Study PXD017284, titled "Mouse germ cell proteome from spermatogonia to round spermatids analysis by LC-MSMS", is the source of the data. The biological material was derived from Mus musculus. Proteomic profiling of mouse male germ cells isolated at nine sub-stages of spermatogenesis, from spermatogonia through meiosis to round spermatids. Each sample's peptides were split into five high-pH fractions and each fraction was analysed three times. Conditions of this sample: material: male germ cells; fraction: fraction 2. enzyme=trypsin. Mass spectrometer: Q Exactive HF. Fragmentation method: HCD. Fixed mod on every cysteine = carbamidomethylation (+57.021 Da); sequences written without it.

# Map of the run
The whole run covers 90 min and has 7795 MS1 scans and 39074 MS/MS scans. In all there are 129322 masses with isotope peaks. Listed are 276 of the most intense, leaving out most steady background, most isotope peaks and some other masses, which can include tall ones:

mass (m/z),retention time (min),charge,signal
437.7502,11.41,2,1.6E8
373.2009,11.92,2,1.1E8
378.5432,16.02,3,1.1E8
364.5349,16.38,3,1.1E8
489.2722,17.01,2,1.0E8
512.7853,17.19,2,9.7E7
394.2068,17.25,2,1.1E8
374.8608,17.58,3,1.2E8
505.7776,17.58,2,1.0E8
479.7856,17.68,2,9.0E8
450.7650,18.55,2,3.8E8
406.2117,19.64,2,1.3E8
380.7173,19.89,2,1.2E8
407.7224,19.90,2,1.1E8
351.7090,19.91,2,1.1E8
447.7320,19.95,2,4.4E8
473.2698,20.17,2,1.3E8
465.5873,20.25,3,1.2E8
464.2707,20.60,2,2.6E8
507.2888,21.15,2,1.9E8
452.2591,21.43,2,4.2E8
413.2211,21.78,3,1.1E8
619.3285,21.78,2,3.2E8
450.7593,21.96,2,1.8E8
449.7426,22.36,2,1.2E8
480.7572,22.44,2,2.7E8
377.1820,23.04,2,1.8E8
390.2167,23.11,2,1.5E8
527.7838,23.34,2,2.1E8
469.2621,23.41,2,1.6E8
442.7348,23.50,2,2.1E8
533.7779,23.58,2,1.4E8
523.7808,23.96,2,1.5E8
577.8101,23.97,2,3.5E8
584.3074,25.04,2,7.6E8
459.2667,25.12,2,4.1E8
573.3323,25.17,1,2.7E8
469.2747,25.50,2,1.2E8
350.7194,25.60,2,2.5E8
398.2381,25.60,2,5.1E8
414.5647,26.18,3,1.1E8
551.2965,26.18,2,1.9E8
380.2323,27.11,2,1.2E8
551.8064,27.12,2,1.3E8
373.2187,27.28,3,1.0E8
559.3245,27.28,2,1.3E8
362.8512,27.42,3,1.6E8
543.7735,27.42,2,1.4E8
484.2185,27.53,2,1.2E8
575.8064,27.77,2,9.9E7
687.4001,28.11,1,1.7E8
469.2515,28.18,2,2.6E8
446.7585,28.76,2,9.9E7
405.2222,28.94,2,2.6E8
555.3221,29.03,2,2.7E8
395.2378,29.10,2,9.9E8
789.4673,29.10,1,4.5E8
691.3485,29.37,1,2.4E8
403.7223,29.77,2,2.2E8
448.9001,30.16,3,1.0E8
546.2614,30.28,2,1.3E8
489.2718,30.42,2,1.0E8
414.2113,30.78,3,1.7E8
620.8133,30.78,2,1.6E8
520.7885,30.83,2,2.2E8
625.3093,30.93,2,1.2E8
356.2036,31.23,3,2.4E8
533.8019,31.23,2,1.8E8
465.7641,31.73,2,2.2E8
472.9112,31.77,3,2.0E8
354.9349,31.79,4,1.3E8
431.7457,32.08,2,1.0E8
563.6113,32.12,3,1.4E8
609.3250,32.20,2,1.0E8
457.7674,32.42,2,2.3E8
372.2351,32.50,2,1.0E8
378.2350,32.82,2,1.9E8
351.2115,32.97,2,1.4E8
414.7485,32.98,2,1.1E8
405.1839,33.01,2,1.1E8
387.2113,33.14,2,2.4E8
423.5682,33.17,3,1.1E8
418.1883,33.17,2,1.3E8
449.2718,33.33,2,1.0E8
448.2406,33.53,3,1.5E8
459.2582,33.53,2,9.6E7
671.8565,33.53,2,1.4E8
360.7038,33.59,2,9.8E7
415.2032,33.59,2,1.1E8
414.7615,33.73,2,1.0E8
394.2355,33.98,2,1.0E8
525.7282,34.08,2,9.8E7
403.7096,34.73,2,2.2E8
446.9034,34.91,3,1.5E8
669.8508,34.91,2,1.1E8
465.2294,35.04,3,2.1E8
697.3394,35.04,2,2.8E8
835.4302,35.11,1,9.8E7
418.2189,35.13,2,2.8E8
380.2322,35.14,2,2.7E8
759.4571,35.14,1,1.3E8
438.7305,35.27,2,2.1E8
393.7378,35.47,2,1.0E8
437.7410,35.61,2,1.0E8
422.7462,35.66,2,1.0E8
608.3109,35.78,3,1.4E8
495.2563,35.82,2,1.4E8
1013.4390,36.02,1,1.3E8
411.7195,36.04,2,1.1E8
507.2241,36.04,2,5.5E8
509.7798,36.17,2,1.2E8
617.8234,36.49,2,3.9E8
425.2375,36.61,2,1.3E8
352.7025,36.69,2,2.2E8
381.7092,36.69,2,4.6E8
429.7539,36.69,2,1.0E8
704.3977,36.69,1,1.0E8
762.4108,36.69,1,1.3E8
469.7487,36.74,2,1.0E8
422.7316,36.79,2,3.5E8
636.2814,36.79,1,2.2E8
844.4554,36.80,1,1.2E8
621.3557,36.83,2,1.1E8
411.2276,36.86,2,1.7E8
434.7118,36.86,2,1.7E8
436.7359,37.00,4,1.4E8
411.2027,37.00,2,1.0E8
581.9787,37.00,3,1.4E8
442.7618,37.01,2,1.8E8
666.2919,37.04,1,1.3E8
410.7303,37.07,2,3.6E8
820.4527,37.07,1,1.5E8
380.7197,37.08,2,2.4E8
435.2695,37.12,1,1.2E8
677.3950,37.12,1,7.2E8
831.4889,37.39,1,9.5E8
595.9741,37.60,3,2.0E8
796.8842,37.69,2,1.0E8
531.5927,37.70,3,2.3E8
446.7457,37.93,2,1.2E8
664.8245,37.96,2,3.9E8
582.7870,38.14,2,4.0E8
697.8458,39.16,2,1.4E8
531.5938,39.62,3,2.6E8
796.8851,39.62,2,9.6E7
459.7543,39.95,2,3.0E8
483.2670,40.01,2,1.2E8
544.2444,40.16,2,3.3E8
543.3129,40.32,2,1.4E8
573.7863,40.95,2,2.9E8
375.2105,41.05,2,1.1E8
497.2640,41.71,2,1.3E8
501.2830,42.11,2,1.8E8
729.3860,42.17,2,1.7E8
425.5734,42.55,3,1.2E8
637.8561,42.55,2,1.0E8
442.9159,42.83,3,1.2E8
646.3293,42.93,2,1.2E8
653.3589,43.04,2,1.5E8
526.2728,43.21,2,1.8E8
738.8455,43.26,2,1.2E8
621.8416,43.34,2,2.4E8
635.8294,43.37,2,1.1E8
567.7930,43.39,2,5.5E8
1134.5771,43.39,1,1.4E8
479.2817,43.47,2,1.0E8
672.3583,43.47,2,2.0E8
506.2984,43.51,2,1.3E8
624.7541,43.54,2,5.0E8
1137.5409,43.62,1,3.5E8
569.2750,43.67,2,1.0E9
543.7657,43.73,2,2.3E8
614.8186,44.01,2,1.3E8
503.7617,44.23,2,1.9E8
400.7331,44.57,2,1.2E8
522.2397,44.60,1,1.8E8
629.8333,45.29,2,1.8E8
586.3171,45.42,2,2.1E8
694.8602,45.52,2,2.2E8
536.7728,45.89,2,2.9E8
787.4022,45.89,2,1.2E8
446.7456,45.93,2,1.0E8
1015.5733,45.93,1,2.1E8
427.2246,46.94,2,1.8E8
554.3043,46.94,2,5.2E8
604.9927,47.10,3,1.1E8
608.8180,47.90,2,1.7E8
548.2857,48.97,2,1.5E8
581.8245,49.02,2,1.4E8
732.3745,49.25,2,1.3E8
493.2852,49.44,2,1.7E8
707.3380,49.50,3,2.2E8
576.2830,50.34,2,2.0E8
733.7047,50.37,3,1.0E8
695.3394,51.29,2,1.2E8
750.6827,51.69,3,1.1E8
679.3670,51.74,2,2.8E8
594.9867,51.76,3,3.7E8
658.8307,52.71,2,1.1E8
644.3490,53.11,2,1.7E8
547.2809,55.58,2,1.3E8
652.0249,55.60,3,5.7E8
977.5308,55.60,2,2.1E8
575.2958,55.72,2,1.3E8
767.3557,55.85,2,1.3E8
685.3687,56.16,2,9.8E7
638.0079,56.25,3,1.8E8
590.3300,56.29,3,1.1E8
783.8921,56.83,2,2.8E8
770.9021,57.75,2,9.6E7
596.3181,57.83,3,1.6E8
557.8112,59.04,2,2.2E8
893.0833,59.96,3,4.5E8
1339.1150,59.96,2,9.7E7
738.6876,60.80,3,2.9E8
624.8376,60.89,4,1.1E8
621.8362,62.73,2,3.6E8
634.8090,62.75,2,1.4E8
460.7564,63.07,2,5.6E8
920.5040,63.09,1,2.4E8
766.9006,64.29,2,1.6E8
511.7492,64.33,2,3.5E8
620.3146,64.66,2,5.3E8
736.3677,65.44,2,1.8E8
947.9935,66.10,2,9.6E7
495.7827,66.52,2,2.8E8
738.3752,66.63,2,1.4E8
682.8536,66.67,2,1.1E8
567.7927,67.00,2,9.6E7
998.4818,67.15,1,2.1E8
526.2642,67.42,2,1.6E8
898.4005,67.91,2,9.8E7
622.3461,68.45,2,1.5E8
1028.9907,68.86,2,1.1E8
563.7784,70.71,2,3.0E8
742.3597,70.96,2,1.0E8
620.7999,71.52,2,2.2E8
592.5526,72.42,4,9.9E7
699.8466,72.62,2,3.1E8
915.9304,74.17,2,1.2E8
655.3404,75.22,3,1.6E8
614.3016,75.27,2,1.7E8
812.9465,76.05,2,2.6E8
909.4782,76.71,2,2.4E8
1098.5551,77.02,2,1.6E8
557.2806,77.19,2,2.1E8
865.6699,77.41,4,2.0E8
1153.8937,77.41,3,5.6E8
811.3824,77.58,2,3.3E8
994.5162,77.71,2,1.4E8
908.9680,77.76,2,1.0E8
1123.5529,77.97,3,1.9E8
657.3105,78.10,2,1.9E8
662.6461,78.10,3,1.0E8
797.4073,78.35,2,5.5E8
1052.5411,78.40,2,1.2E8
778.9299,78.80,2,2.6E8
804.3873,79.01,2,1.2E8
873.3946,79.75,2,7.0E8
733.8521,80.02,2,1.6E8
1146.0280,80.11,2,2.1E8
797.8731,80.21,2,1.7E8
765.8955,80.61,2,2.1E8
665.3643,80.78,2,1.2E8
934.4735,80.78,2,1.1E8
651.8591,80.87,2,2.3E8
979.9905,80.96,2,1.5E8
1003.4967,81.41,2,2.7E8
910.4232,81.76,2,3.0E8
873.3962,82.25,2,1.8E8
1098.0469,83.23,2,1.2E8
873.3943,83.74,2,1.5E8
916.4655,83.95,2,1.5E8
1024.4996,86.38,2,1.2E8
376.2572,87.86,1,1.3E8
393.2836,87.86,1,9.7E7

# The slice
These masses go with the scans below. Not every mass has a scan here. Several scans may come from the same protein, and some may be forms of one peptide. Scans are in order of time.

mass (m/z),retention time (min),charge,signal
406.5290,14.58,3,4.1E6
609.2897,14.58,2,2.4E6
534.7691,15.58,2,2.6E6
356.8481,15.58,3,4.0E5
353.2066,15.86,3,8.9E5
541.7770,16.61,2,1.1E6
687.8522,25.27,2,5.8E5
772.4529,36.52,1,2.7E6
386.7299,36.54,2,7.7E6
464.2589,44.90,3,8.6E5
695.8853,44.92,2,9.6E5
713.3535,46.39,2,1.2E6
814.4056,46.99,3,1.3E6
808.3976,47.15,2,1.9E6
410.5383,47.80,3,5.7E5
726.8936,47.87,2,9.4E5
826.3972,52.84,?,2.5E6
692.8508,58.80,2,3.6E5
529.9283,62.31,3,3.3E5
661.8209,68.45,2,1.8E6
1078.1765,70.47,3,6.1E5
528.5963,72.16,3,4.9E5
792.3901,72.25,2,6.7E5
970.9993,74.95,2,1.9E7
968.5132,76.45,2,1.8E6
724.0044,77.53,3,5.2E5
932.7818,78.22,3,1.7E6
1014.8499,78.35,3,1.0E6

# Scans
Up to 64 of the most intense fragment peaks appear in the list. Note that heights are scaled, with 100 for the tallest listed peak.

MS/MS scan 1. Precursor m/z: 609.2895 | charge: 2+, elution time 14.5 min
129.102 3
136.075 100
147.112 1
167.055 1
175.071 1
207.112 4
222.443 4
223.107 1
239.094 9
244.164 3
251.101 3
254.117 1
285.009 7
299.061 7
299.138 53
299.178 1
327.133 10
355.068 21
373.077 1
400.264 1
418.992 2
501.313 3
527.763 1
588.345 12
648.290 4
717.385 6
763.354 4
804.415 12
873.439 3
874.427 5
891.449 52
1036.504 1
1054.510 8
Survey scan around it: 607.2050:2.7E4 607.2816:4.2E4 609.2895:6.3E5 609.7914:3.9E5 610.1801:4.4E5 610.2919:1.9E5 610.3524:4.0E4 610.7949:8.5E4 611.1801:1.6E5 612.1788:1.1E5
Fragment annotation:
y1 +K: 147.112
y2 +P: 244.164
y3 +R: 400.264
y4 +T: 501.313
y5 +S: 588.345
y6 +E: 717.385
y7 +S: 804.415
y8 +S: 891.449
y9 +Y: 1054.510
y9 2+: 527.763
b2 +YY: 327.133
y1-H2O: 129.102
y8-H2O: 873.439
y8-NH3: 874.427
y9-H2O: 1036.504
a2: 299.138
internal-SS: 175.071
internal-YS-CO: 223.107
internal-YS: 251.101
Imm-Y: 136.075
ID: YYSSESTRPK
P(correct): 99%
Next best: n/a
Source protein: Structural maintenance of chromosomes protein 6 (Smc6, Q924W5)

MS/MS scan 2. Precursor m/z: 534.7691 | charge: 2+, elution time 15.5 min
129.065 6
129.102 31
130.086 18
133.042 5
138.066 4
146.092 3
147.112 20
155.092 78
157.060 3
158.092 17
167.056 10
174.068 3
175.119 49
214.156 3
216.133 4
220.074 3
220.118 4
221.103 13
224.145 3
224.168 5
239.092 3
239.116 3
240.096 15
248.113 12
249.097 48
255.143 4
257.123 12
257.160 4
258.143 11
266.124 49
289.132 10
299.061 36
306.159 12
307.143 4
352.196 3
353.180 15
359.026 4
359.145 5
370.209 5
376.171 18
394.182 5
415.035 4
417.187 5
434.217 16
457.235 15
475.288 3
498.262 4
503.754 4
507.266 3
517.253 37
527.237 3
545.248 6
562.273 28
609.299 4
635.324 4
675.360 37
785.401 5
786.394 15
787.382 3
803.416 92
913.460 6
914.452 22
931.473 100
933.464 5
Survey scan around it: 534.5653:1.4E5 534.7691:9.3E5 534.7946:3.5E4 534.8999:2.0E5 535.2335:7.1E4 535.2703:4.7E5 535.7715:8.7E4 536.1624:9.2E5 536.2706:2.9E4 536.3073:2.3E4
Fragment annotation:
y1 +R: 175.119
y2 +M: 306.159
y3 +Q: 434.217
y4 +Q: 562.273
y5 +L: 675.360
y6 +Q: 803.416
y7 +Q: 931.473
b2 +HQ: 266.124
b3 +Q: 394.182
b4 +L: 507.266
b5 +Q: 635.324
y1-NH3: 158.092
y2-NH3: 289.132
y3-NH3: 417.187
y4-NH3: 545.248
y6-NH3: 786.394
y7-NH3: 914.452
b2-H2O: 248.113
b2-NH3: 249.097
b3-H2O: 376.171
internal-QQ: 257.123
internal-QQL: 370.209
internal-QQLQ: 498.262
ID: HQQLQQMR
P(correct): 99%
Next best: n/a
Source protein: E3 ubiquitin-protein ligase TRIM33 (Trim33, Q99PP7)

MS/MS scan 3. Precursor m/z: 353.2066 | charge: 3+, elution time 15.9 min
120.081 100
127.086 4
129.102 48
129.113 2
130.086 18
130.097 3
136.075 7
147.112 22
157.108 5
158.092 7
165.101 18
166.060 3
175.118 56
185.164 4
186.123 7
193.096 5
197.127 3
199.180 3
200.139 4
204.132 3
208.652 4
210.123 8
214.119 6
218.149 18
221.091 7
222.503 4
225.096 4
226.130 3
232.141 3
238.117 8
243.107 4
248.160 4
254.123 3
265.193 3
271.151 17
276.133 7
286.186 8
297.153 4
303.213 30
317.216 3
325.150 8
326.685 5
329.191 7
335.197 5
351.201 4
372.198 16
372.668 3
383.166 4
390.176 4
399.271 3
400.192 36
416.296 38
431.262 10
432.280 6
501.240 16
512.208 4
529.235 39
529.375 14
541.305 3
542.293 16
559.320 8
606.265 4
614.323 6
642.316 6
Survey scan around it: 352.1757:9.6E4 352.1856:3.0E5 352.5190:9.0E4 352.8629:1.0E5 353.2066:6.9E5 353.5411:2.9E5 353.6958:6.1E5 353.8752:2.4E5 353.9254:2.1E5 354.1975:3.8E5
Fragment annotation:
y1 +R: 175.118
y2 +K: 303.213
y3 +L: 416.296
y3 2+: 208.652
y4 +L: 529.375
y4 2+: 265.193
b2 +RN: 271.151
b3 +E: 400.192
b4 +E: 529.235
b5 +L: 642.316
y1-H2O: 157.108
y1-NH3: 158.092
y2-NH3: 286.186
y3-NH3: 399.271
y3-NH3 2+: 200.139
b2-NH3: 254.123
b3-NH3: 383.166
b4-NH3: 512.208
a1: 129.113
a3: 372.198
a4: 501.240
a5: 614.323
ID: RNEELLKR
P(correct): 99%
Next best: n/a
Source protein: Structural maintenance of chromosomes protein 6 (Smc6, Q924W5)

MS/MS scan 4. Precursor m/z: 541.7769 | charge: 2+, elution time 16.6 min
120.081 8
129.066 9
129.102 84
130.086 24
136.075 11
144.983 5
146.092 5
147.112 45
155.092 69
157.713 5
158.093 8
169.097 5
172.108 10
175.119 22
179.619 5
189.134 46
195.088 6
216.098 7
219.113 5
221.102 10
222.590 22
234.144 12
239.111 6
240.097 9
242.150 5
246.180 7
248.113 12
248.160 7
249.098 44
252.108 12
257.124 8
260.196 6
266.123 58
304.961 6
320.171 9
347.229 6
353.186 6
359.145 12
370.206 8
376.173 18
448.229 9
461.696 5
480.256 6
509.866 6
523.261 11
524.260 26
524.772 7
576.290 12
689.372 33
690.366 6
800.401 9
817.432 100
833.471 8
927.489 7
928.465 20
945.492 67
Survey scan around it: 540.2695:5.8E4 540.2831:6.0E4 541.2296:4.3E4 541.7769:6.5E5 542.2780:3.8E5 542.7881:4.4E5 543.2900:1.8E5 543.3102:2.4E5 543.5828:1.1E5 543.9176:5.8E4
Compared with scan 2, this peptide measures about 14.02 Da heavier. Shared peaks include that scan's b2. Moved by the same mass: scan 2's y1 to 189.134, y2 to 320.171, y3 to 448.229, y4 to 576.290, y5 to 689.372.
Fragment annotation:
y1 +R(+14.02): 189.134
y2 +M: 320.171
y3 +Q: 448.229
y4 +Q: 576.290
y5 +L: 689.372
y6 +Q: 817.432
y7 +Q: 945.492
b2 +HQ: 266.123
y1-NH3: 172.108
y6-NH3: 800.401
y7-NH3: 928.465
b2-H2O: 248.113
b2-NH3: 249.098
b3-H2O: 376.173
internal-QL: 242.150
internal-QQ: 257.124
internal-QQL: 370.206
ID: HQQLQQMR(+14.02)
P(correct): 90%
Next best: n/a
Source protein: E3 ubiquitin-protein ligase TRIM33 (Trim33, Q99PP7)

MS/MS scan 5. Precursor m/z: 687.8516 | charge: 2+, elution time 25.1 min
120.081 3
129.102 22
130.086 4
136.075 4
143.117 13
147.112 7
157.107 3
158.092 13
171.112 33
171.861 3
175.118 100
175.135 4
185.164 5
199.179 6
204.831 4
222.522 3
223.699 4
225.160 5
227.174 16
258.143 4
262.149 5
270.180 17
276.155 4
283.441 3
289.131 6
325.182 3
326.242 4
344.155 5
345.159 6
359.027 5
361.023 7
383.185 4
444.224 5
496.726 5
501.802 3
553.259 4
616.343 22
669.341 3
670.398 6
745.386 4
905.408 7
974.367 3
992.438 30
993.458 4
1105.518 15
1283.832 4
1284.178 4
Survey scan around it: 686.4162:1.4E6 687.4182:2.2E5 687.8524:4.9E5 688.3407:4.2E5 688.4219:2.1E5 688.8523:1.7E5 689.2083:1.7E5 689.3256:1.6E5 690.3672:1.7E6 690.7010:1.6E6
Fragment annotation:
y1 +R: 175.118
y5: 616.343
y6 +E: 745.386
y7 +C: 905.408
y8 +S: 992.438
y8 2+: 496.726
y9 +L: 1105.518
y9 2+: 553.259
b2 +VA: 171.112
b3 +V: 270.180
y1-H2O: 157.107
y1-NH3: 158.092
a2: 143.117
internal-KE: 258.143
ID: VAVLSCEPSKER
P(correct): 99%
Next best: n/a
Source protein: Protein RRP5 homolog (Pdcd11, Q6NS46)

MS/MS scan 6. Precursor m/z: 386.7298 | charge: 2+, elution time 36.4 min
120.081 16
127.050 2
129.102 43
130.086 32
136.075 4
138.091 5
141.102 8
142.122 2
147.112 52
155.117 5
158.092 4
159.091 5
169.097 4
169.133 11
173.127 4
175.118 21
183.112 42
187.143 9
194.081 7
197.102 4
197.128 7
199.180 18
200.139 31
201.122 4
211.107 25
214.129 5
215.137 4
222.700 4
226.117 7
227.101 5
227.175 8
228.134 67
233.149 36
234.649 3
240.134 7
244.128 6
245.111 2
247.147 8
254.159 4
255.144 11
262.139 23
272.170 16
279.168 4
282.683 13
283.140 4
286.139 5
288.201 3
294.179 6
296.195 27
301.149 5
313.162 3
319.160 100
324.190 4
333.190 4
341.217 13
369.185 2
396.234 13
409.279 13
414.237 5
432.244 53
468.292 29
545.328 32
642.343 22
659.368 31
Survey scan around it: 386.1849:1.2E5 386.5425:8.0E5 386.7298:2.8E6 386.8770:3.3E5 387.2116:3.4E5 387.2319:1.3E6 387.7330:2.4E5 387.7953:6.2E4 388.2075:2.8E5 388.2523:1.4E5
Fragment annotation:
y1 +K: 147.112
y2 +D: 262.139
y3 +G: 319.160
y4 +I: 432.244
y5 +L: 545.328
y6 +N: 659.368
b2 +LN: 228.134
b3 +L: 341.217
y1-H2O: 129.102
y1-NH3: 130.086
y2-H2O: 244.128
y2-NH3: 245.111
y3-H2O: 301.149
y4-H2O: 414.237
y6-NH3: 642.343
b2-NH3: 211.107
b3-NH3: 324.190
a2: 200.139
internal-LI-CO: 199.180
internal-LI: 227.175
internal-IGD: 286.139
ID: LNLIGDK
P(correct): 99%
Next best: n/a
Source protein: Translation machinery-associated protein 16 (Tma16, Q9CR02)

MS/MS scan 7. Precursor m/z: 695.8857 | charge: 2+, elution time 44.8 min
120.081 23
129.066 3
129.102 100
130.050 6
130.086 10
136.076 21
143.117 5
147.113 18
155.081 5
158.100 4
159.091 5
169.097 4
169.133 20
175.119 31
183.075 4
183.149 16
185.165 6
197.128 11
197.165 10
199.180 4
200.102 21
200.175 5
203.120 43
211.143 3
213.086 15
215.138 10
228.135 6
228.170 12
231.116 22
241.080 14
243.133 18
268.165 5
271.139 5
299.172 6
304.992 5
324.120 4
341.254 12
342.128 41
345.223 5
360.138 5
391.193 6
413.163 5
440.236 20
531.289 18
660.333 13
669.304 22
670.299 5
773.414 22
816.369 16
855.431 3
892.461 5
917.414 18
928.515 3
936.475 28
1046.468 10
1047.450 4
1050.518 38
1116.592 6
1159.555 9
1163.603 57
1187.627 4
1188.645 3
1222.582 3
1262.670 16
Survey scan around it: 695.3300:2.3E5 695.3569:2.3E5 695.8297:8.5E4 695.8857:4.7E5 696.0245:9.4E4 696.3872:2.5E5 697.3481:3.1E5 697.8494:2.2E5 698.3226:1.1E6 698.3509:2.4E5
Fragment annotation:
y1 +R: 175.119
y3 +AV: 345.223
y5 +GE: 531.289
y6 +E: 660.333
y7 +L: 773.414
y8 +Y: 936.475
y9 +N: 1050.518
y10 +I: 1163.603
y11 +V: 1262.670
b2 +KV: 228.170
b3 +I: 341.254
b2-NH3: 211.143
a2: 200.175
internal-INY: 391.193
Imm-Y: 136.076
ID: KVINYLEGEAVR
P(correct): 99%
Next best: n/a
Source protein: PMS1 homolog 1, mismatch repair system component (Pms1, Q8K119)

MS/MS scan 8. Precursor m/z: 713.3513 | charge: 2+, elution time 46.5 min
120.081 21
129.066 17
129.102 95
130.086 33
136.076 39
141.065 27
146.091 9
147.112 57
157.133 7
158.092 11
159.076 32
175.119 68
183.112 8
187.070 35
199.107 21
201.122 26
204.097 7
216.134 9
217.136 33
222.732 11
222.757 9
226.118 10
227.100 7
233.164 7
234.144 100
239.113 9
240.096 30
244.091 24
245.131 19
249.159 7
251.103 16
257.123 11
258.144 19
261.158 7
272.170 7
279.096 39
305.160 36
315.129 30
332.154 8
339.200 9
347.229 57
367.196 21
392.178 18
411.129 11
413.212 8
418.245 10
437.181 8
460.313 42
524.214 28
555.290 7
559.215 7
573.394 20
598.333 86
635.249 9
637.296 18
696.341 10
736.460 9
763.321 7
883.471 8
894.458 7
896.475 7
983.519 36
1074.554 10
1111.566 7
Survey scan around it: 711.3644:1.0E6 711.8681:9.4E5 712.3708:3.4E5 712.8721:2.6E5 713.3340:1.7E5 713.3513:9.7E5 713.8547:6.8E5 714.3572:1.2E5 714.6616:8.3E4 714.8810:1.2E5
Fragment annotation:
y1 +K: 147.112
y2 +S: 234.144
y3 +I: 347.229
y4 +I: 460.313
y5 +I: 573.394
y6 +Y: 736.460
y7 +C: 896.475
y8 +S: 983.519
y9 +Q: 1111.566
b2 +AD: 187.070
b3 +Q: 315.129
y1-H2O: 129.102
y1-NH3: 130.086
y2-H2O: 216.134
a2: 159.076
internal-SCY: 411.129
internal-CYI: 437.181
internal-SCYI: 524.214
Imm-Y: 136.076
ID: ADQQSCYIIISK
P(correct): 99%
Next best: n/a
Source protein: Rap guanine nucleotide exchange factor (GEF) 6 (Rapgef6, Q5NCJ1)

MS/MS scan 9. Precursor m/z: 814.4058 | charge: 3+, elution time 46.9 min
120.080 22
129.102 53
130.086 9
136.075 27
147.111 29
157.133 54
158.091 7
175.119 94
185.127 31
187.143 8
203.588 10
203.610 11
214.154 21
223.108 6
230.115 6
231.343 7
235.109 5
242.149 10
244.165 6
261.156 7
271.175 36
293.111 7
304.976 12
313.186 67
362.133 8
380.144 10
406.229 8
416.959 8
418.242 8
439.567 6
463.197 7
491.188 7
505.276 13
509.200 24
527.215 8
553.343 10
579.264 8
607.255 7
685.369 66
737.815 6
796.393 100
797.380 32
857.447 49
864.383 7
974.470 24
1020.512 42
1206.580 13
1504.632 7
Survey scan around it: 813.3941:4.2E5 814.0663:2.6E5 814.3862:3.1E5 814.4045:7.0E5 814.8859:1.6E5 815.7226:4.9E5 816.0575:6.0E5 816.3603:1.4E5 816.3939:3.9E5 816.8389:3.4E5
Fragment annotation: -
ID: unassigned

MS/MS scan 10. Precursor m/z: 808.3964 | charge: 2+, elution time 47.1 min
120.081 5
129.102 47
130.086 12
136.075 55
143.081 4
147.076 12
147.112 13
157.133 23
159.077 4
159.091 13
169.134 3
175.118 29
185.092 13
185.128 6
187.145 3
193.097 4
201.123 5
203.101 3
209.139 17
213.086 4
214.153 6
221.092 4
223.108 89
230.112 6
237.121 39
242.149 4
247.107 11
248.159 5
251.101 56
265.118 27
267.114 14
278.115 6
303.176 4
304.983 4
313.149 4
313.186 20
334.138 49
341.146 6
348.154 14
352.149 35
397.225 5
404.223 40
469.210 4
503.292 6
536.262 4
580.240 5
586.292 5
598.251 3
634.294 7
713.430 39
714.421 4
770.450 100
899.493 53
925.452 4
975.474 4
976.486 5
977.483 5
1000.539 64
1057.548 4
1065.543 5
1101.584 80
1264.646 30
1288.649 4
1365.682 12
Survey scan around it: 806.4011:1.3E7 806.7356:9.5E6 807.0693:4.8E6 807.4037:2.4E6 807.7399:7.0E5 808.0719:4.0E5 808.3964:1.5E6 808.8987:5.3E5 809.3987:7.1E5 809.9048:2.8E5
Fragment annotation:
y1 +R: 175.118
y2 +Q: 303.176
y3 +T: 404.223
y4 +V: 503.292
y6 +PL: 713.430
y7 +G: 770.450
y8 +E: 899.493
y9 +T: 1000.539
y10 +T: 1101.584
y11 +Y: 1264.646
b2 +SY: 251.101
b3 +T: 352.149
b3-H2O: 334.138
b5-H2O: 598.251
a2: 223.108
internal-TT-H2O: 185.092
internal-VT: 201.123
internal-TT: 203.101
internal-TQ: 230.112
internal-YT-CO: 237.121
internal-YT-H2O: 247.107
internal-YT: 265.118
Imm-Y: 136.075
ID: SYTYTTEGPLVTQR
P(correct): 99%
Next best: n/a
Source protein: TEX13 family member D (Tex13d, A0A0G2JGA3)

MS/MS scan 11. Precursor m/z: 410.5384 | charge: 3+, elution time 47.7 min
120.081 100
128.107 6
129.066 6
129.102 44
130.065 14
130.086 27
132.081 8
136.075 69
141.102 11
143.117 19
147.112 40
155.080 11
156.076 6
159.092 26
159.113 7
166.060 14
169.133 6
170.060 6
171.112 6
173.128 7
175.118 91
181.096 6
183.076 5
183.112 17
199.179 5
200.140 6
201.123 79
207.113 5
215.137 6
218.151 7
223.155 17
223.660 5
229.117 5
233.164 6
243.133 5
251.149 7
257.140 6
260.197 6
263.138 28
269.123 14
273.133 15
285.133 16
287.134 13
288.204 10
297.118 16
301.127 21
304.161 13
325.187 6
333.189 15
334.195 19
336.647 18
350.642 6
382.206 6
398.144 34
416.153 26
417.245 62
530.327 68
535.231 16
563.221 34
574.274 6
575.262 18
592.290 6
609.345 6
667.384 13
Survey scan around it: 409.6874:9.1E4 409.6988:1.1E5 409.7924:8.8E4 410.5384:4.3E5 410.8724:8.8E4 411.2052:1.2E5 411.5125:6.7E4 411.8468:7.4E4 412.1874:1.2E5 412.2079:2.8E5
Fragment annotation:
y1 +R: 175.118
y2 +E: 304.161
y3 +L: 417.245
y4 +I: 530.327
y5 +H: 667.384
y5 2+: 334.195
b2 +HY: 301.127
b3 +D: 416.153
b4 +F: 563.221
b5 2+ +H: 350.642
y2-NH3: 287.134
y5-H2O 2+: 325.187
b3-H2O: 398.144
a2: 273.133
internal-LE-CO: 215.137
internal-HI-CO: 223.155
internal-LE: 243.133
internal-HI: 251.149
internal-FH-CO: 257.140
internal-FH: 285.133
Imm-F: 120.081
Imm-Y: 136.075
ID: HYDFHILER
P(correct): 99%
Next best: n/a
Source protein: R3H domain containing 1 (R3hdm1, E9Q9Q2)

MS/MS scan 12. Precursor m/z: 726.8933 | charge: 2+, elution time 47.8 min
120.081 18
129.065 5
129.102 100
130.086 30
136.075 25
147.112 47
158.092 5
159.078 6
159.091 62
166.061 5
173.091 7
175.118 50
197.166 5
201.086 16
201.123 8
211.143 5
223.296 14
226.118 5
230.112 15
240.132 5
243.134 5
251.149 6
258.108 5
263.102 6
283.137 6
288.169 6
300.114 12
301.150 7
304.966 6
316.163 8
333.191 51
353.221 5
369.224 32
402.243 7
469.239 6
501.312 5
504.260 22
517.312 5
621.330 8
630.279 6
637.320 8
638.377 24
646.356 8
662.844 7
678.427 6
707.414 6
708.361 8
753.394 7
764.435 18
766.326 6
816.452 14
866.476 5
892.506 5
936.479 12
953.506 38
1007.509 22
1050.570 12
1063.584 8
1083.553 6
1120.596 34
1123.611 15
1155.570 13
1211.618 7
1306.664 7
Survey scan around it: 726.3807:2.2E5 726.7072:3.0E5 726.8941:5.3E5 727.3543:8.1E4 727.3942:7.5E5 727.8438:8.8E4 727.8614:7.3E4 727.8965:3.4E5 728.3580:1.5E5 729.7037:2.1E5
Fragment annotation:
y1 +K: 147.112
y2 +W: 333.191
y4 +AL: 517.312
y5 +E: 646.356
y7 +AV: 816.452
y8 +H: 953.506
y10 +EE: 1211.618
y11 2+ +L: 662.844
b5: 637.320
b6 +A: 708.361
b8 +VE: 936.479
b9 +A: 1007.509
b9 2+: 504.260
b10 +L: 1120.596
b11 +W: 1306.664
y1-H2O: 129.102
y1-NH3: 130.086
y2-NH3: 316.163
b3-H2O: 353.221
internal-EA-CO: 173.091
internal-EA: 201.086
internal-LE: 243.134
Imm-W: 159.091
ID: KLEEHAVEALWK
P(correct): 99%
Next best: n/a
Source protein: Tuberin (Tsc2, Q61037)

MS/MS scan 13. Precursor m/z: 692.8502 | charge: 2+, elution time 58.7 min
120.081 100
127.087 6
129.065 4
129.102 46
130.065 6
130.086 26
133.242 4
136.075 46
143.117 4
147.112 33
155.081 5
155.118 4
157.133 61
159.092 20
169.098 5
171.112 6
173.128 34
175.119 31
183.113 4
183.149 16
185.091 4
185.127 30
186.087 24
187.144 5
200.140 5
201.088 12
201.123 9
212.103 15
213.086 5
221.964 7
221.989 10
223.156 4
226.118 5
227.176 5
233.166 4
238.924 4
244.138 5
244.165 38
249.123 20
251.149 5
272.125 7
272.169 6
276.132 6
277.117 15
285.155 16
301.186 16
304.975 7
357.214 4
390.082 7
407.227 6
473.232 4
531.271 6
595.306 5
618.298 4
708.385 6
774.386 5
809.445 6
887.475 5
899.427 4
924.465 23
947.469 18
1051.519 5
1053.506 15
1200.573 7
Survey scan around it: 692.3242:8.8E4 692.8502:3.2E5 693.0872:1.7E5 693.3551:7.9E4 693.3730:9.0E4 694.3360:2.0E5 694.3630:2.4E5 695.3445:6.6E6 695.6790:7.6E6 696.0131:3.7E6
Fragment annotation:
y1 +K: 147.112
y2 +P: 244.165
y3 +Y: 407.227
y5 +ST: 595.306
y6 +L: 708.385
y7 +T: 809.445
y8 +N(+0.98): 924.465
y9 +E: 1053.506
y10 +F: 1200.573
b2 +AI: 185.127
y1-H2O: 129.102
y1-NH3: 130.086
a2: 157.133
internal-LS-CO: 173.128
internal-LS-H2O: 183.113
internal-LS: 201.123
internal-FE-CO: 249.123
internal-FE: 277.117
Imm-F: 120.081
Imm-Y: 136.075
ID: AIFEN(+0.98)TLSTYPK
P(correct): 99%
Next best: n/a
Source protein: Protein RRP5 homolog (Pdcd11, Q6NS46)

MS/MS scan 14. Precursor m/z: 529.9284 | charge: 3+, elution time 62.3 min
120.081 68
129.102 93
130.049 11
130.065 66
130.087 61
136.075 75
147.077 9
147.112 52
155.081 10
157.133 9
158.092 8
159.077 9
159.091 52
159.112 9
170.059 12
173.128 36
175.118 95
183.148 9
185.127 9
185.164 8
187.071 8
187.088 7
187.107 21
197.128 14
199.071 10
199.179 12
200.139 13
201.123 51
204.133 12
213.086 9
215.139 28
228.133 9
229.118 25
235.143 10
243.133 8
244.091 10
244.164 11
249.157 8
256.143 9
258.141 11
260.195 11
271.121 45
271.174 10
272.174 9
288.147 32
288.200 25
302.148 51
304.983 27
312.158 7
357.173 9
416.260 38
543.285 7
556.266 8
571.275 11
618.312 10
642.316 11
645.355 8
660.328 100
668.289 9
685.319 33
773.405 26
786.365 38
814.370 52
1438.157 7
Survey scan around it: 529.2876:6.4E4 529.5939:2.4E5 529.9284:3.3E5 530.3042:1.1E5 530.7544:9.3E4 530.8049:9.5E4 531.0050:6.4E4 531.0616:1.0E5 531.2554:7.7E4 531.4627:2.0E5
Fragment annotation:
y1 +R: 175.118
y2 +L: 288.200
y3 +Q: 416.260
y5 +ED: 660.328
y6 +I: 773.405
b2 +MR: 288.147
b4 +PW: 571.275
b5 +N: 685.319
b6 +E: 814.370
y1-NH3: 158.092
y2-NH3: 271.174
y5-H2O: 642.316
b2-NH3: 271.121
b5-NH3: 668.289
a4: 543.285
a6: 786.365
internal-NEI: 357.173
Imm-W: 159.091
ID: MRPWNEIEDQLR isolated at M+1
P(correct): 99%
Next best: n/a
Source protein: TEX13 family member D (Tex13d, A0A0G2JGA3)

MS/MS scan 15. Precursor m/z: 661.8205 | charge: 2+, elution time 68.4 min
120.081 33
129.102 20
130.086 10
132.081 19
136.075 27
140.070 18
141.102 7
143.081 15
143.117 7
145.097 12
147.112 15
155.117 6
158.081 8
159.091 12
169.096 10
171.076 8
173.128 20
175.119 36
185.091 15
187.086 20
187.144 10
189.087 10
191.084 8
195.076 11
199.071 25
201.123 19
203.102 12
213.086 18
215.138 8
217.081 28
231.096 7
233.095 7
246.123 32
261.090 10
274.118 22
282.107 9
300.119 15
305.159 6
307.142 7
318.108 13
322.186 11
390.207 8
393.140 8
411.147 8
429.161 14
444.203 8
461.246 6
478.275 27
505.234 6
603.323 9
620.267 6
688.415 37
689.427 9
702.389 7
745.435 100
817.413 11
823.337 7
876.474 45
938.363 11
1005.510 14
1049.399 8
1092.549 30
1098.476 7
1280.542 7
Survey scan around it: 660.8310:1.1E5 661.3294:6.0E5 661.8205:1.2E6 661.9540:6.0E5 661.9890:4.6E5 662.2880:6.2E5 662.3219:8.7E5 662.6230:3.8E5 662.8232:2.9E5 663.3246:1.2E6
Fragment annotation:
y1 +R: 175.119
y2 +F: 322.186
y4 +GV: 478.275
y6 +PL: 688.415
y7 +G: 745.435
y8 +M: 876.474
y9 +E: 1005.510
y10 +S: 1092.549
b2 +ET: 231.096
y2-NH3: 305.159
y4-NH3: 461.246
b2-H2O: 213.086
b3-H2O: 300.119
b4-H2O: 429.161
a2: 203.102
internal-TS-H2O: 171.076
internal-TS: 189.087
internal-SE-H2O: 199.071
internal-SE: 217.081
internal-EM-CO: 233.095
internal-EM: 261.090
internal-EMG: 318.108
Imm-F: 120.081
ID: ETSEMGPLGVFR
P(correct): 99%
Next best: n/a
Source protein: Disks large-associated protein 5 (Dlgap5, Q8K4R9)

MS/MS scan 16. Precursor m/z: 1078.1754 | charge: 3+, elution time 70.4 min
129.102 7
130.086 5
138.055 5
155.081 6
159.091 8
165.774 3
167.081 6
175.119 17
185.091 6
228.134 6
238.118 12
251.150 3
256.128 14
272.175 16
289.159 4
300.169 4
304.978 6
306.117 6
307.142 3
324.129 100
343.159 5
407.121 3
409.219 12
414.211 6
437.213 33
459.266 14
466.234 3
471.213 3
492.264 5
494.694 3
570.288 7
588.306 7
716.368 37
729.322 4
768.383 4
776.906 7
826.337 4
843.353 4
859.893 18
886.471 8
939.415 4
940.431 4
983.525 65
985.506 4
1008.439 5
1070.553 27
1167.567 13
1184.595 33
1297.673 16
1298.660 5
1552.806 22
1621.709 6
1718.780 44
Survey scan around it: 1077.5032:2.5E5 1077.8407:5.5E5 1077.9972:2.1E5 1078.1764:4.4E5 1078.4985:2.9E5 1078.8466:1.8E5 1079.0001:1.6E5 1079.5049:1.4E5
Fragment annotation:
y1 +R: 175.119
y2 +N: 289.159
y4 +GL: 459.266
y5 +E: 588.306
y7 +GA: 716.368
y9 +GL: 886.471
y10 +P: 983.525
y10 2+: 492.264
y11 +S: 1070.553
y12 +N: 1184.595
y13 +L: 1297.673
y16 +PSA: 1552.806
y16 2+: 776.906
b2 +WL: 300.169
b3 +N: 414.211
b6 +DAE: 729.322
b7 +N: 843.353
y5-H2O: 570.288
y12-NH3: 1167.567
y16-NH3 2+: 768.383
b7-NH3: 826.337
b8-NH3: 939.415
a2: 272.175
internal-PG: 155.081
internal-SP-H2O: 167.081
internal-SP: 185.091
internal-LN: 228.134
internal-PSA-H2O: 238.118
internal-PSA: 256.128
internal-LND: 343.159
Imm-W: 159.091
ID: WLNDAENLSSDSTASSPSALNSPGLGAEGLNR isolated at M+2
P(correct): 90%
Next best: n/a
Source protein: POU domain, class 2, transcription factor 1 (Pou2f1, P25425)

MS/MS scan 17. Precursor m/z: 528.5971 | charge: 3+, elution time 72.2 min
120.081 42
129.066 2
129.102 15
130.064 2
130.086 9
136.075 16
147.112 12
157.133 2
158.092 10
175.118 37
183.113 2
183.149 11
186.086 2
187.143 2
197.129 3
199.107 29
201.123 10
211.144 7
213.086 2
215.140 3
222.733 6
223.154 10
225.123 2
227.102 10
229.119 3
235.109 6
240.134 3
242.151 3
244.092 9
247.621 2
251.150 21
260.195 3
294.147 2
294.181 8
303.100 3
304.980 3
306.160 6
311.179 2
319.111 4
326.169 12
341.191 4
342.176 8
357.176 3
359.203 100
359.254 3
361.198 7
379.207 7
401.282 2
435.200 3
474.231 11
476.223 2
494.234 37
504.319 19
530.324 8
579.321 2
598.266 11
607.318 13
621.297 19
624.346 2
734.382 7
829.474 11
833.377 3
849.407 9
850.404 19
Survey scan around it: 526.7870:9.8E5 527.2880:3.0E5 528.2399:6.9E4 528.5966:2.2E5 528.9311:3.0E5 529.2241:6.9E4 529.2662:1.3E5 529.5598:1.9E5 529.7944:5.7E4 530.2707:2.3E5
Fragment annotation:
y1 +R: 175.118
y3 +PS: 359.203
y4 +D: 474.231
y5 +F: 621.297
y6 +L: 734.382
y7 +D: 849.407
b2 +HL: 251.150
b3 +Q: 379.207
b4 +D: 494.234
b4 2+: 247.621
b5 +L: 607.318
b7 +QD: 850.404
y1-NH3: 158.092
y3-H2O: 341.191
y3-NH3: 342.176
b3-H2O: 361.198
b4-H2O: 476.223
b7-NH3: 833.377
a2: 223.154
a5: 579.321
internal-DL-CO: 201.123
internal-DP: 213.086
internal-DL: 229.119
internal-LQ: 242.151
internal-QD: 244.092
internal-LQD: 357.176
Imm-F: 120.081
ID: HLQDLQDLFDPSR
P(correct): 99%
Next best: n/a
Source protein: Rap guanine nucleotide exchange factor (GEF) 6 (Rapgef6, Q5NCJ1)

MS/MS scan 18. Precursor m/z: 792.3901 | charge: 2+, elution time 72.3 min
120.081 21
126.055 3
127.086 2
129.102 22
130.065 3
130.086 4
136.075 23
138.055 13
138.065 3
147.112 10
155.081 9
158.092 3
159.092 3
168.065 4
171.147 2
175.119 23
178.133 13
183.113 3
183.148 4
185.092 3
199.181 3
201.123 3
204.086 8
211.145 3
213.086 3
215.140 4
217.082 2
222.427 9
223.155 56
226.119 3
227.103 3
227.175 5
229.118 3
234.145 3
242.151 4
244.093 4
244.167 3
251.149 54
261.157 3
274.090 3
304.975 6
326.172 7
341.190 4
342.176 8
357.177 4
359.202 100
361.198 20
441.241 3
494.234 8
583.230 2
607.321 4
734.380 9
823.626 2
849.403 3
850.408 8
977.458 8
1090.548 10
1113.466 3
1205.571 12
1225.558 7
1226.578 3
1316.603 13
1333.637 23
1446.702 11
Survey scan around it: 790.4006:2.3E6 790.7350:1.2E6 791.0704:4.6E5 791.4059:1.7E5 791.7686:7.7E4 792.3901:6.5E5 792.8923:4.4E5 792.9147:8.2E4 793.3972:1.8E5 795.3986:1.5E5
Same neutral mass as scan 17, at another charge and at about the same time. The peaks in common include that scan's b2, b4, b5, b7, y1, y3, y6 and y7.
Fragment annotation:
y1 +R: 175.119
y3 +PS: 359.202
y6 +LFD: 734.380
y7 +D: 849.403
y8 +Q: 977.458
y9 +L: 1090.548
y10 +D: 1205.571
y11 +Q: 1333.637
y12 +L: 1446.702
b2 +HL: 251.149
b4 +QD: 494.234
b5 +L: 607.321
b7 +QD: 850.408
y1-NH3: 158.092
y3-H2O: 341.190
y3-NH3: 342.176
y11-NH3: 1316.603
b3-H2O: 361.198
a2: 223.155
internal-PS: 185.092
internal-DL-CO: 201.123
internal-DP: 213.086
internal-DL: 229.118
internal-LQ: 242.151
internal-QD: 244.093
internal-LF: 261.157
internal-LQD: 357.177
Imm-F: 120.081
ID: HLQDLQDLFDPSR
P(correct): 99%
Next best: n/a
Source protein: Rap guanine nucleotide exchange factor (GEF) 6 (Rapgef6, Q5NCJ1)

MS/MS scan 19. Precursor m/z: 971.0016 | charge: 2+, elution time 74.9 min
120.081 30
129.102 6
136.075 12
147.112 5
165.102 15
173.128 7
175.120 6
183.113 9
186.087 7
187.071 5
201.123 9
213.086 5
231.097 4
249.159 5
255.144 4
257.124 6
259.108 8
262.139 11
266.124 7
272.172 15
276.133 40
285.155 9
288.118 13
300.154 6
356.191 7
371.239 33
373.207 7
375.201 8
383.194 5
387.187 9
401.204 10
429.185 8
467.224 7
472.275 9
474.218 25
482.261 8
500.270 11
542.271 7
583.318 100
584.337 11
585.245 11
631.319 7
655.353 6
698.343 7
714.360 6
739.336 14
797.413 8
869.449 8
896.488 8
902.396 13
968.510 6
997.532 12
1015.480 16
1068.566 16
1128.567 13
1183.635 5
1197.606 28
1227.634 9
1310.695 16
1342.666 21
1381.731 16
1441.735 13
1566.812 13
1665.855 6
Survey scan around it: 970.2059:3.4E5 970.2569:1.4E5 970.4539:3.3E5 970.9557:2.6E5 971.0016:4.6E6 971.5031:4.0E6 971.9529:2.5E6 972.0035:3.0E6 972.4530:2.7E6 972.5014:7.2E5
Fragment annotation:
y1 +R: 175.120
y2 +P: 272.172
y3 +V: 371.239
y5 +PD: 583.318
y6 +D: 698.343
y7 +V: 797.413
y8 +V: 896.488
y9 +T: 997.532
y10 +A: 1068.566
y11 +E: 1197.606
y12 +I: 1310.695
y13 +A: 1381.731
y15 +GQ: 1566.812
y16 +V: 1665.855
b2 +FQ: 276.133
b3 +V: 375.201
b6 +GQA: 631.319
y2-NH3: 255.144
b2-NH3: 259.108
b5-H2O: 542.271
internal-TV-CO: 173.128
internal-TV-H2O: 183.113
internal-GQ: 186.087
internal-TV: 201.123
internal-DP: 213.086
internal-GQA: 257.124
internal-QVG: 285.155
internal-VGQA: 356.191
internal-EATV: 401.204
Imm-F: 120.081
ID: FQVGQAIEATVVDPDVPR
P(correct): 99%
Next best: n/a
Source protein: Protein RRP5 homolog (Pdcd11, Q6NS46)

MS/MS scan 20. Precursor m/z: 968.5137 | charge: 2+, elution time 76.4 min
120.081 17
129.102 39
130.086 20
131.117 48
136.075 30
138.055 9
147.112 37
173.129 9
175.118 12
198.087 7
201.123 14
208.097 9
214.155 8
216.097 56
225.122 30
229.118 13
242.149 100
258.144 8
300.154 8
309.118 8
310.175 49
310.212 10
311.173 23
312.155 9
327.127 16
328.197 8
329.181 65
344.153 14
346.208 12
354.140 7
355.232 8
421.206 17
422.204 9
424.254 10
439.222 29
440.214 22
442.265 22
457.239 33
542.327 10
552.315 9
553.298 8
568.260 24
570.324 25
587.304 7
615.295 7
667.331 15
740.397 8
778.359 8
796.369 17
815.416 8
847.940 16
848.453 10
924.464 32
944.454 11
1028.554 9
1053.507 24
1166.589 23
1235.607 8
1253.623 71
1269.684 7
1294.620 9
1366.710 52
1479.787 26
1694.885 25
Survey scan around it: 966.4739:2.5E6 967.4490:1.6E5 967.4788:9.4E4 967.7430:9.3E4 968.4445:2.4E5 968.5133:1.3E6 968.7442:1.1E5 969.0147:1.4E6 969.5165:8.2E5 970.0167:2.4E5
Fragment annotation:
y1 +K: 147.112
y2 +Y: 310.175
y3 +E: 439.222
y4 +E: 568.260
y5 +V: 667.331
y6 +E: 796.369
y7 +K: 924.464
y8 +E: 1053.507
y9 +L: 1166.589
y10 +S: 1253.623
y11 +L: 1366.710
y12 +L: 1479.787
y12 2+: 740.397
y14 +SQ: 1694.885
y14 2+: 847.940
b2 +LQ: 242.149
b3 +S: 329.181
b4 +Q: 457.239
b5 +L: 570.324
y1-H2O: 129.102
y1-NH3: 130.086
y3-H2O: 421.206
y6-H2O: 778.359
y10-H2O: 1235.607
b2-NH3: 225.122
b3-H2O: 311.173
b3-NH3: 312.155
b4-NH3: 440.214
b5-H2O: 552.315
b5-NH3: 553.298
a2: 214.155
a5: 542.327
internal-LS-CO: 173.129
internal-QS-H2O: 198.087
internal-LS: 201.123
internal-QS: 216.097
internal-EV: 229.118
internal-EK: 258.144
internal-QSQ: 344.153
internal-QLL: 355.232
internal-SQLL: 442.265
Imm-Y: 136.075
ID: LQSQLLSLEKEVEEYK
P(correct): 99%
Next best: n/a
Source protein: Dynamin-2 (Dnm2, P39054)

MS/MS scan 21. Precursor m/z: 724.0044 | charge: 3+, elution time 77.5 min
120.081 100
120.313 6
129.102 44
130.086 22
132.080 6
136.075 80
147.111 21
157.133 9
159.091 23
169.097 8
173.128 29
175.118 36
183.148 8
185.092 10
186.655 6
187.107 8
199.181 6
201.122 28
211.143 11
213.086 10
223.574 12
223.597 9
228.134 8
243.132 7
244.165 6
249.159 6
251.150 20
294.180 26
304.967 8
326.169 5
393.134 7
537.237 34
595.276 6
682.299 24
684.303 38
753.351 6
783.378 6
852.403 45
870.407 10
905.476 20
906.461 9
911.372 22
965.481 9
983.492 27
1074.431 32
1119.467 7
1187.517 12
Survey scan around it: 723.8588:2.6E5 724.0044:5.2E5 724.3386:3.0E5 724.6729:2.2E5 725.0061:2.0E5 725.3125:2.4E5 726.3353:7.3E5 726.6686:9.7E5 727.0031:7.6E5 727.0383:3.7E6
Fragment annotation:
y1 +K: 147.111
y2 +F: 294.180
y5 +GED: 595.276
y6 +S: 682.299
y8 +ND: 911.372
y9 +Y: 1074.431
y10 +I: 1187.517
b2 +HL: 251.150
b5 +GND: 537.237
b6 +F: 684.303
b7 +V: 783.378
b8 +S: 870.407
b9 +I: 983.492
y1-H2O: 129.102
y1-NH3: 130.086
b8-H2O: 852.403
b9-H2O: 965.481
internal-VS-H2O: 169.097
internal-SI-CO: 173.128
internal-VS: 187.107
internal-SI: 201.122
Imm-F: 120.081
Imm-Y: 136.075
ID: HLGNDFVSIIYNDSGEDFK
P(correct): 99%
Next best: n/a
Source protein: Tuberin (Tsc2, Q61037)

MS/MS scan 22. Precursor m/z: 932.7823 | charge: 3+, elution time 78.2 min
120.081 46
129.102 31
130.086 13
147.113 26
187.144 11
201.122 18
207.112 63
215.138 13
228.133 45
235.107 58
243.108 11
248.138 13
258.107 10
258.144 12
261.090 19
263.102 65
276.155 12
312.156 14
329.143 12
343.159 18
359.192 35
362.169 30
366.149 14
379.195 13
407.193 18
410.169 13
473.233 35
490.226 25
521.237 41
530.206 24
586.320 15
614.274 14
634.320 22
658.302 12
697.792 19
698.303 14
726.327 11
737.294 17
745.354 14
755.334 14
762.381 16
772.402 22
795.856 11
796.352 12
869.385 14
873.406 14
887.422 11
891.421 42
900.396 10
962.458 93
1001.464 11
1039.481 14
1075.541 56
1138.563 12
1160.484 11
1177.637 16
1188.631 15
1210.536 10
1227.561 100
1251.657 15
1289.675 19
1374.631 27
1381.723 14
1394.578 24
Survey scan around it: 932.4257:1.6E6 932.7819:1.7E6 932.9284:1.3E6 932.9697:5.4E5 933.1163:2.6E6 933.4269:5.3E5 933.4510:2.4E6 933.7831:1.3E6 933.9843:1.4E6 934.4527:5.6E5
Fragment annotation:
y1 +K: 147.113
y2 +E: 276.155
y3 +M: 407.193
y4 +N: 521.237
y5 +L: 634.320
y6 +Q: 762.381
y7 +E: 891.421
y9 +IA: 1075.541
y10 +L: 1188.631
y11 +T: 1289.675
b2 +SF: 235.107
b3 +M: 366.149
b6 +ENQ: 737.294
b12: 1394.578
b12 2+: 697.792
b20 2+: 1138.563
y1-H2O: 129.102
y1-NH3: 130.086
y2-H2O: 258.144
y6-NH3: 745.354
y7-H2O: 873.406
b14-H2O 2+: 795.856
b14-NH3 2+: 796.352
a2: 207.112
internal-IT-CO: 187.144
internal-IT: 215.138
internal-LN: 228.133
internal-NQ: 243.108
internal-EQ: 258.107
internal-ME: 261.090
internal-AEQ: 329.143
internal-PTSED: 530.206
Imm-F: 120.081
ID: SFMENQKPTSEDITLIAEQLNMEK
P(correct): 99%
Next best: n/a
Source protein: POU domain, class 2, transcription factor 1 (Pou2f1, P25425)

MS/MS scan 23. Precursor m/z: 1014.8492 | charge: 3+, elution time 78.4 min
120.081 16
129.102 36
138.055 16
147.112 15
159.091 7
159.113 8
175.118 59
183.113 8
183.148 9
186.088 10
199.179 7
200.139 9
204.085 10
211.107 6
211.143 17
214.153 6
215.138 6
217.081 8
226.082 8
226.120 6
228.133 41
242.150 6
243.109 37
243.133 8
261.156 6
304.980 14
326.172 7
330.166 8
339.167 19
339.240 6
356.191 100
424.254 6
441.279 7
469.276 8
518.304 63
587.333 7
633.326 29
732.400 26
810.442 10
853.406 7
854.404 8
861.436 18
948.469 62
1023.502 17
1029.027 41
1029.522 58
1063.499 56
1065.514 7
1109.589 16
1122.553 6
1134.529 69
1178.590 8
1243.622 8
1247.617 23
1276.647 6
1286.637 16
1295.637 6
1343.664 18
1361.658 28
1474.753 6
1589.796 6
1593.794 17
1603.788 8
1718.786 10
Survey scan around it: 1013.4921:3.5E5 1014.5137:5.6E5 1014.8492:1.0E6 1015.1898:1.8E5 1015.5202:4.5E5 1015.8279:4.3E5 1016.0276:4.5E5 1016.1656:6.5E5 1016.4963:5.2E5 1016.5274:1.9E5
Fragment annotation:
y1 +R: 175.118
y4 +SQK: 518.304
y5 +D: 633.326
y6 +V: 732.400
y7 +E: 861.436
y8 +S: 948.469
y9 +D: 1063.499
y10 +A: 1134.529
y11 +L: 1247.617
y12 +N: 1361.658
y13 +L: 1474.753
y14 +E: 1603.788
y18 2+: 1029.027
y21 2+ +LAD: 1178.590
y23 2+ +SE: 1286.637
b2 +IN: 228.133
b3 +Q: 356.191
b4 +L: 469.276
y12-H2O: 1343.664
b2-NH3: 211.107
b3-NH3: 339.167
a2: 200.139
a4: 441.279
internal-PL-CO: 183.148
internal-PL: 211.143
internal-QL-CO: 214.153
internal-EL-CO: 215.138
internal-SE: 217.081
internal-QL: 242.150
internal-NQ: 243.109
internal-EL: 243.133
internal-DPL: 326.172
internal-LSE: 330.166
internal-PLK: 339.240
y18 2+ isotope: 1029.522
ID: INQLSELADPLKDELNLADSEVDSQKR isolated at M+2
P(correct): 99%
Next best: n/a
Source protein: Structural maintenance of chromosomes protein 6 (Smc6, Q924W5)

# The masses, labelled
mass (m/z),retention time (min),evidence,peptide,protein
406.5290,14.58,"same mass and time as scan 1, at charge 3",YYSSESTRPK,Smc6
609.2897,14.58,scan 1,YYSSESTRPK,Smc6
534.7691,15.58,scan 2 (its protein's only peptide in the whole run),HQQLQQMR,Trim33 (rests on one peptide)
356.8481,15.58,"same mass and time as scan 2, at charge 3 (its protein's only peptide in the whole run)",HQQLQQMR,Trim33 (rests on one peptide)
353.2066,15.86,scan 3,RNEELLKR,Smc6
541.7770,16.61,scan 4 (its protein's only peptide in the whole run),HQQLQQMR(+14.02),Trim33 (rests on one peptide)
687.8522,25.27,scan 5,VAVLSCEPSKER,Pdcd11
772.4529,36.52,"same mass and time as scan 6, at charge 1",LNLIGDK,Tma16
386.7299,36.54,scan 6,LNLIGDK,Tma16
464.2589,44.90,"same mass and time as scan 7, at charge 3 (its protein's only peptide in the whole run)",KVINYLEGEAVR,Pms1 (rests on one peptide)
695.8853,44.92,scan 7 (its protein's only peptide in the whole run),KVINYLEGEAVR,Pms1 (rests on one peptide)
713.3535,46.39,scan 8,ADQQSCYIIISK,Rapgef6
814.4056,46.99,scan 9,no label,-
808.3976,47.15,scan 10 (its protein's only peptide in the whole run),SYTYTTEGPLVTQR,Tex13d (rests on one peptide)
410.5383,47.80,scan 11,HYDFHILER,R3hdm1
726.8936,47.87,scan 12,KLEEHAVEALWK,Tsc2
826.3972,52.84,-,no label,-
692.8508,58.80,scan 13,AIFEN(+0.98)TLSTYPK,Pdcd11
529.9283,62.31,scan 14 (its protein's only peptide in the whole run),MRPWNEIEDQLR isolated at M+1,Tex13d (rests on one peptide)
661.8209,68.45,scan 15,ETSEMGPLGVFR,Dlgap5
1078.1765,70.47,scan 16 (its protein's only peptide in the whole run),WLNDAENLSSDSTASSPSALNSPGLGAEGLNR isolated at M+2,Pou2f1 (rests on one peptide)
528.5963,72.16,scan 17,HLQDLQDLFDPSR,Rapgef6
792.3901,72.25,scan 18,HLQDLQDLFDPSR,Rapgef6
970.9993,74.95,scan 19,FQVGQAIEATVVDPDVPR,Pdcd11
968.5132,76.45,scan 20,LQSQLLSLEKEVEEYK,Dnm2
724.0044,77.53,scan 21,HLGNDFVSIIYNDSGEDFK,Tsc2
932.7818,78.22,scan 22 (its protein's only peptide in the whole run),SFMENQKPTSEDITLIAEQLNMEK,Pou2f1 (rests on one peptide)
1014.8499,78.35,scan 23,INQLSELADPLKDELNLADSEVDSQKR isolated at M+2,Smc6

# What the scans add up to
- Scans 1, 3 and 23: 3 peptides of Structural maintenance of chromosomes protein 6 (Smc6, Q924W5). These scans cover residues 655-664, 704-711 and 793-819 of its 1097 residues.
- Scans 5, 13 and 19: 3 peptides of Protein RRP5 homolog (Pdcd11, Q6NS46). These scans cover residues 594-605, 1208-1225 and 1773-1784 of its 1862 residues.
- Scans 8, 17 and 18: 2 peptides of Rap guanine nucleotide exchange factor (GEF) 6 (Rapgef6, Q5NCJ1). These scans cover residues 758-769 and 979-991 of its 1609 residues.
- Scans 10 and 14: 2 peptides of TEX13 family member D (Tex13d, A0A0G2JGA3). These scans cover residues 40-51 and 288-301 of its 530 residues.
- Scans 12 and 21: 2 peptides of Tuberin (Tsc2, Q61037). These scans cover residues 72-83 and 1641-1659 of its 1814 residues.
- Scans 16 and 22: 2 peptides of POU domain, class 2, transcription factor 1 (Pou2f1, P25425). These scans cover residues 350-381 and 400-423 of its 770 residues.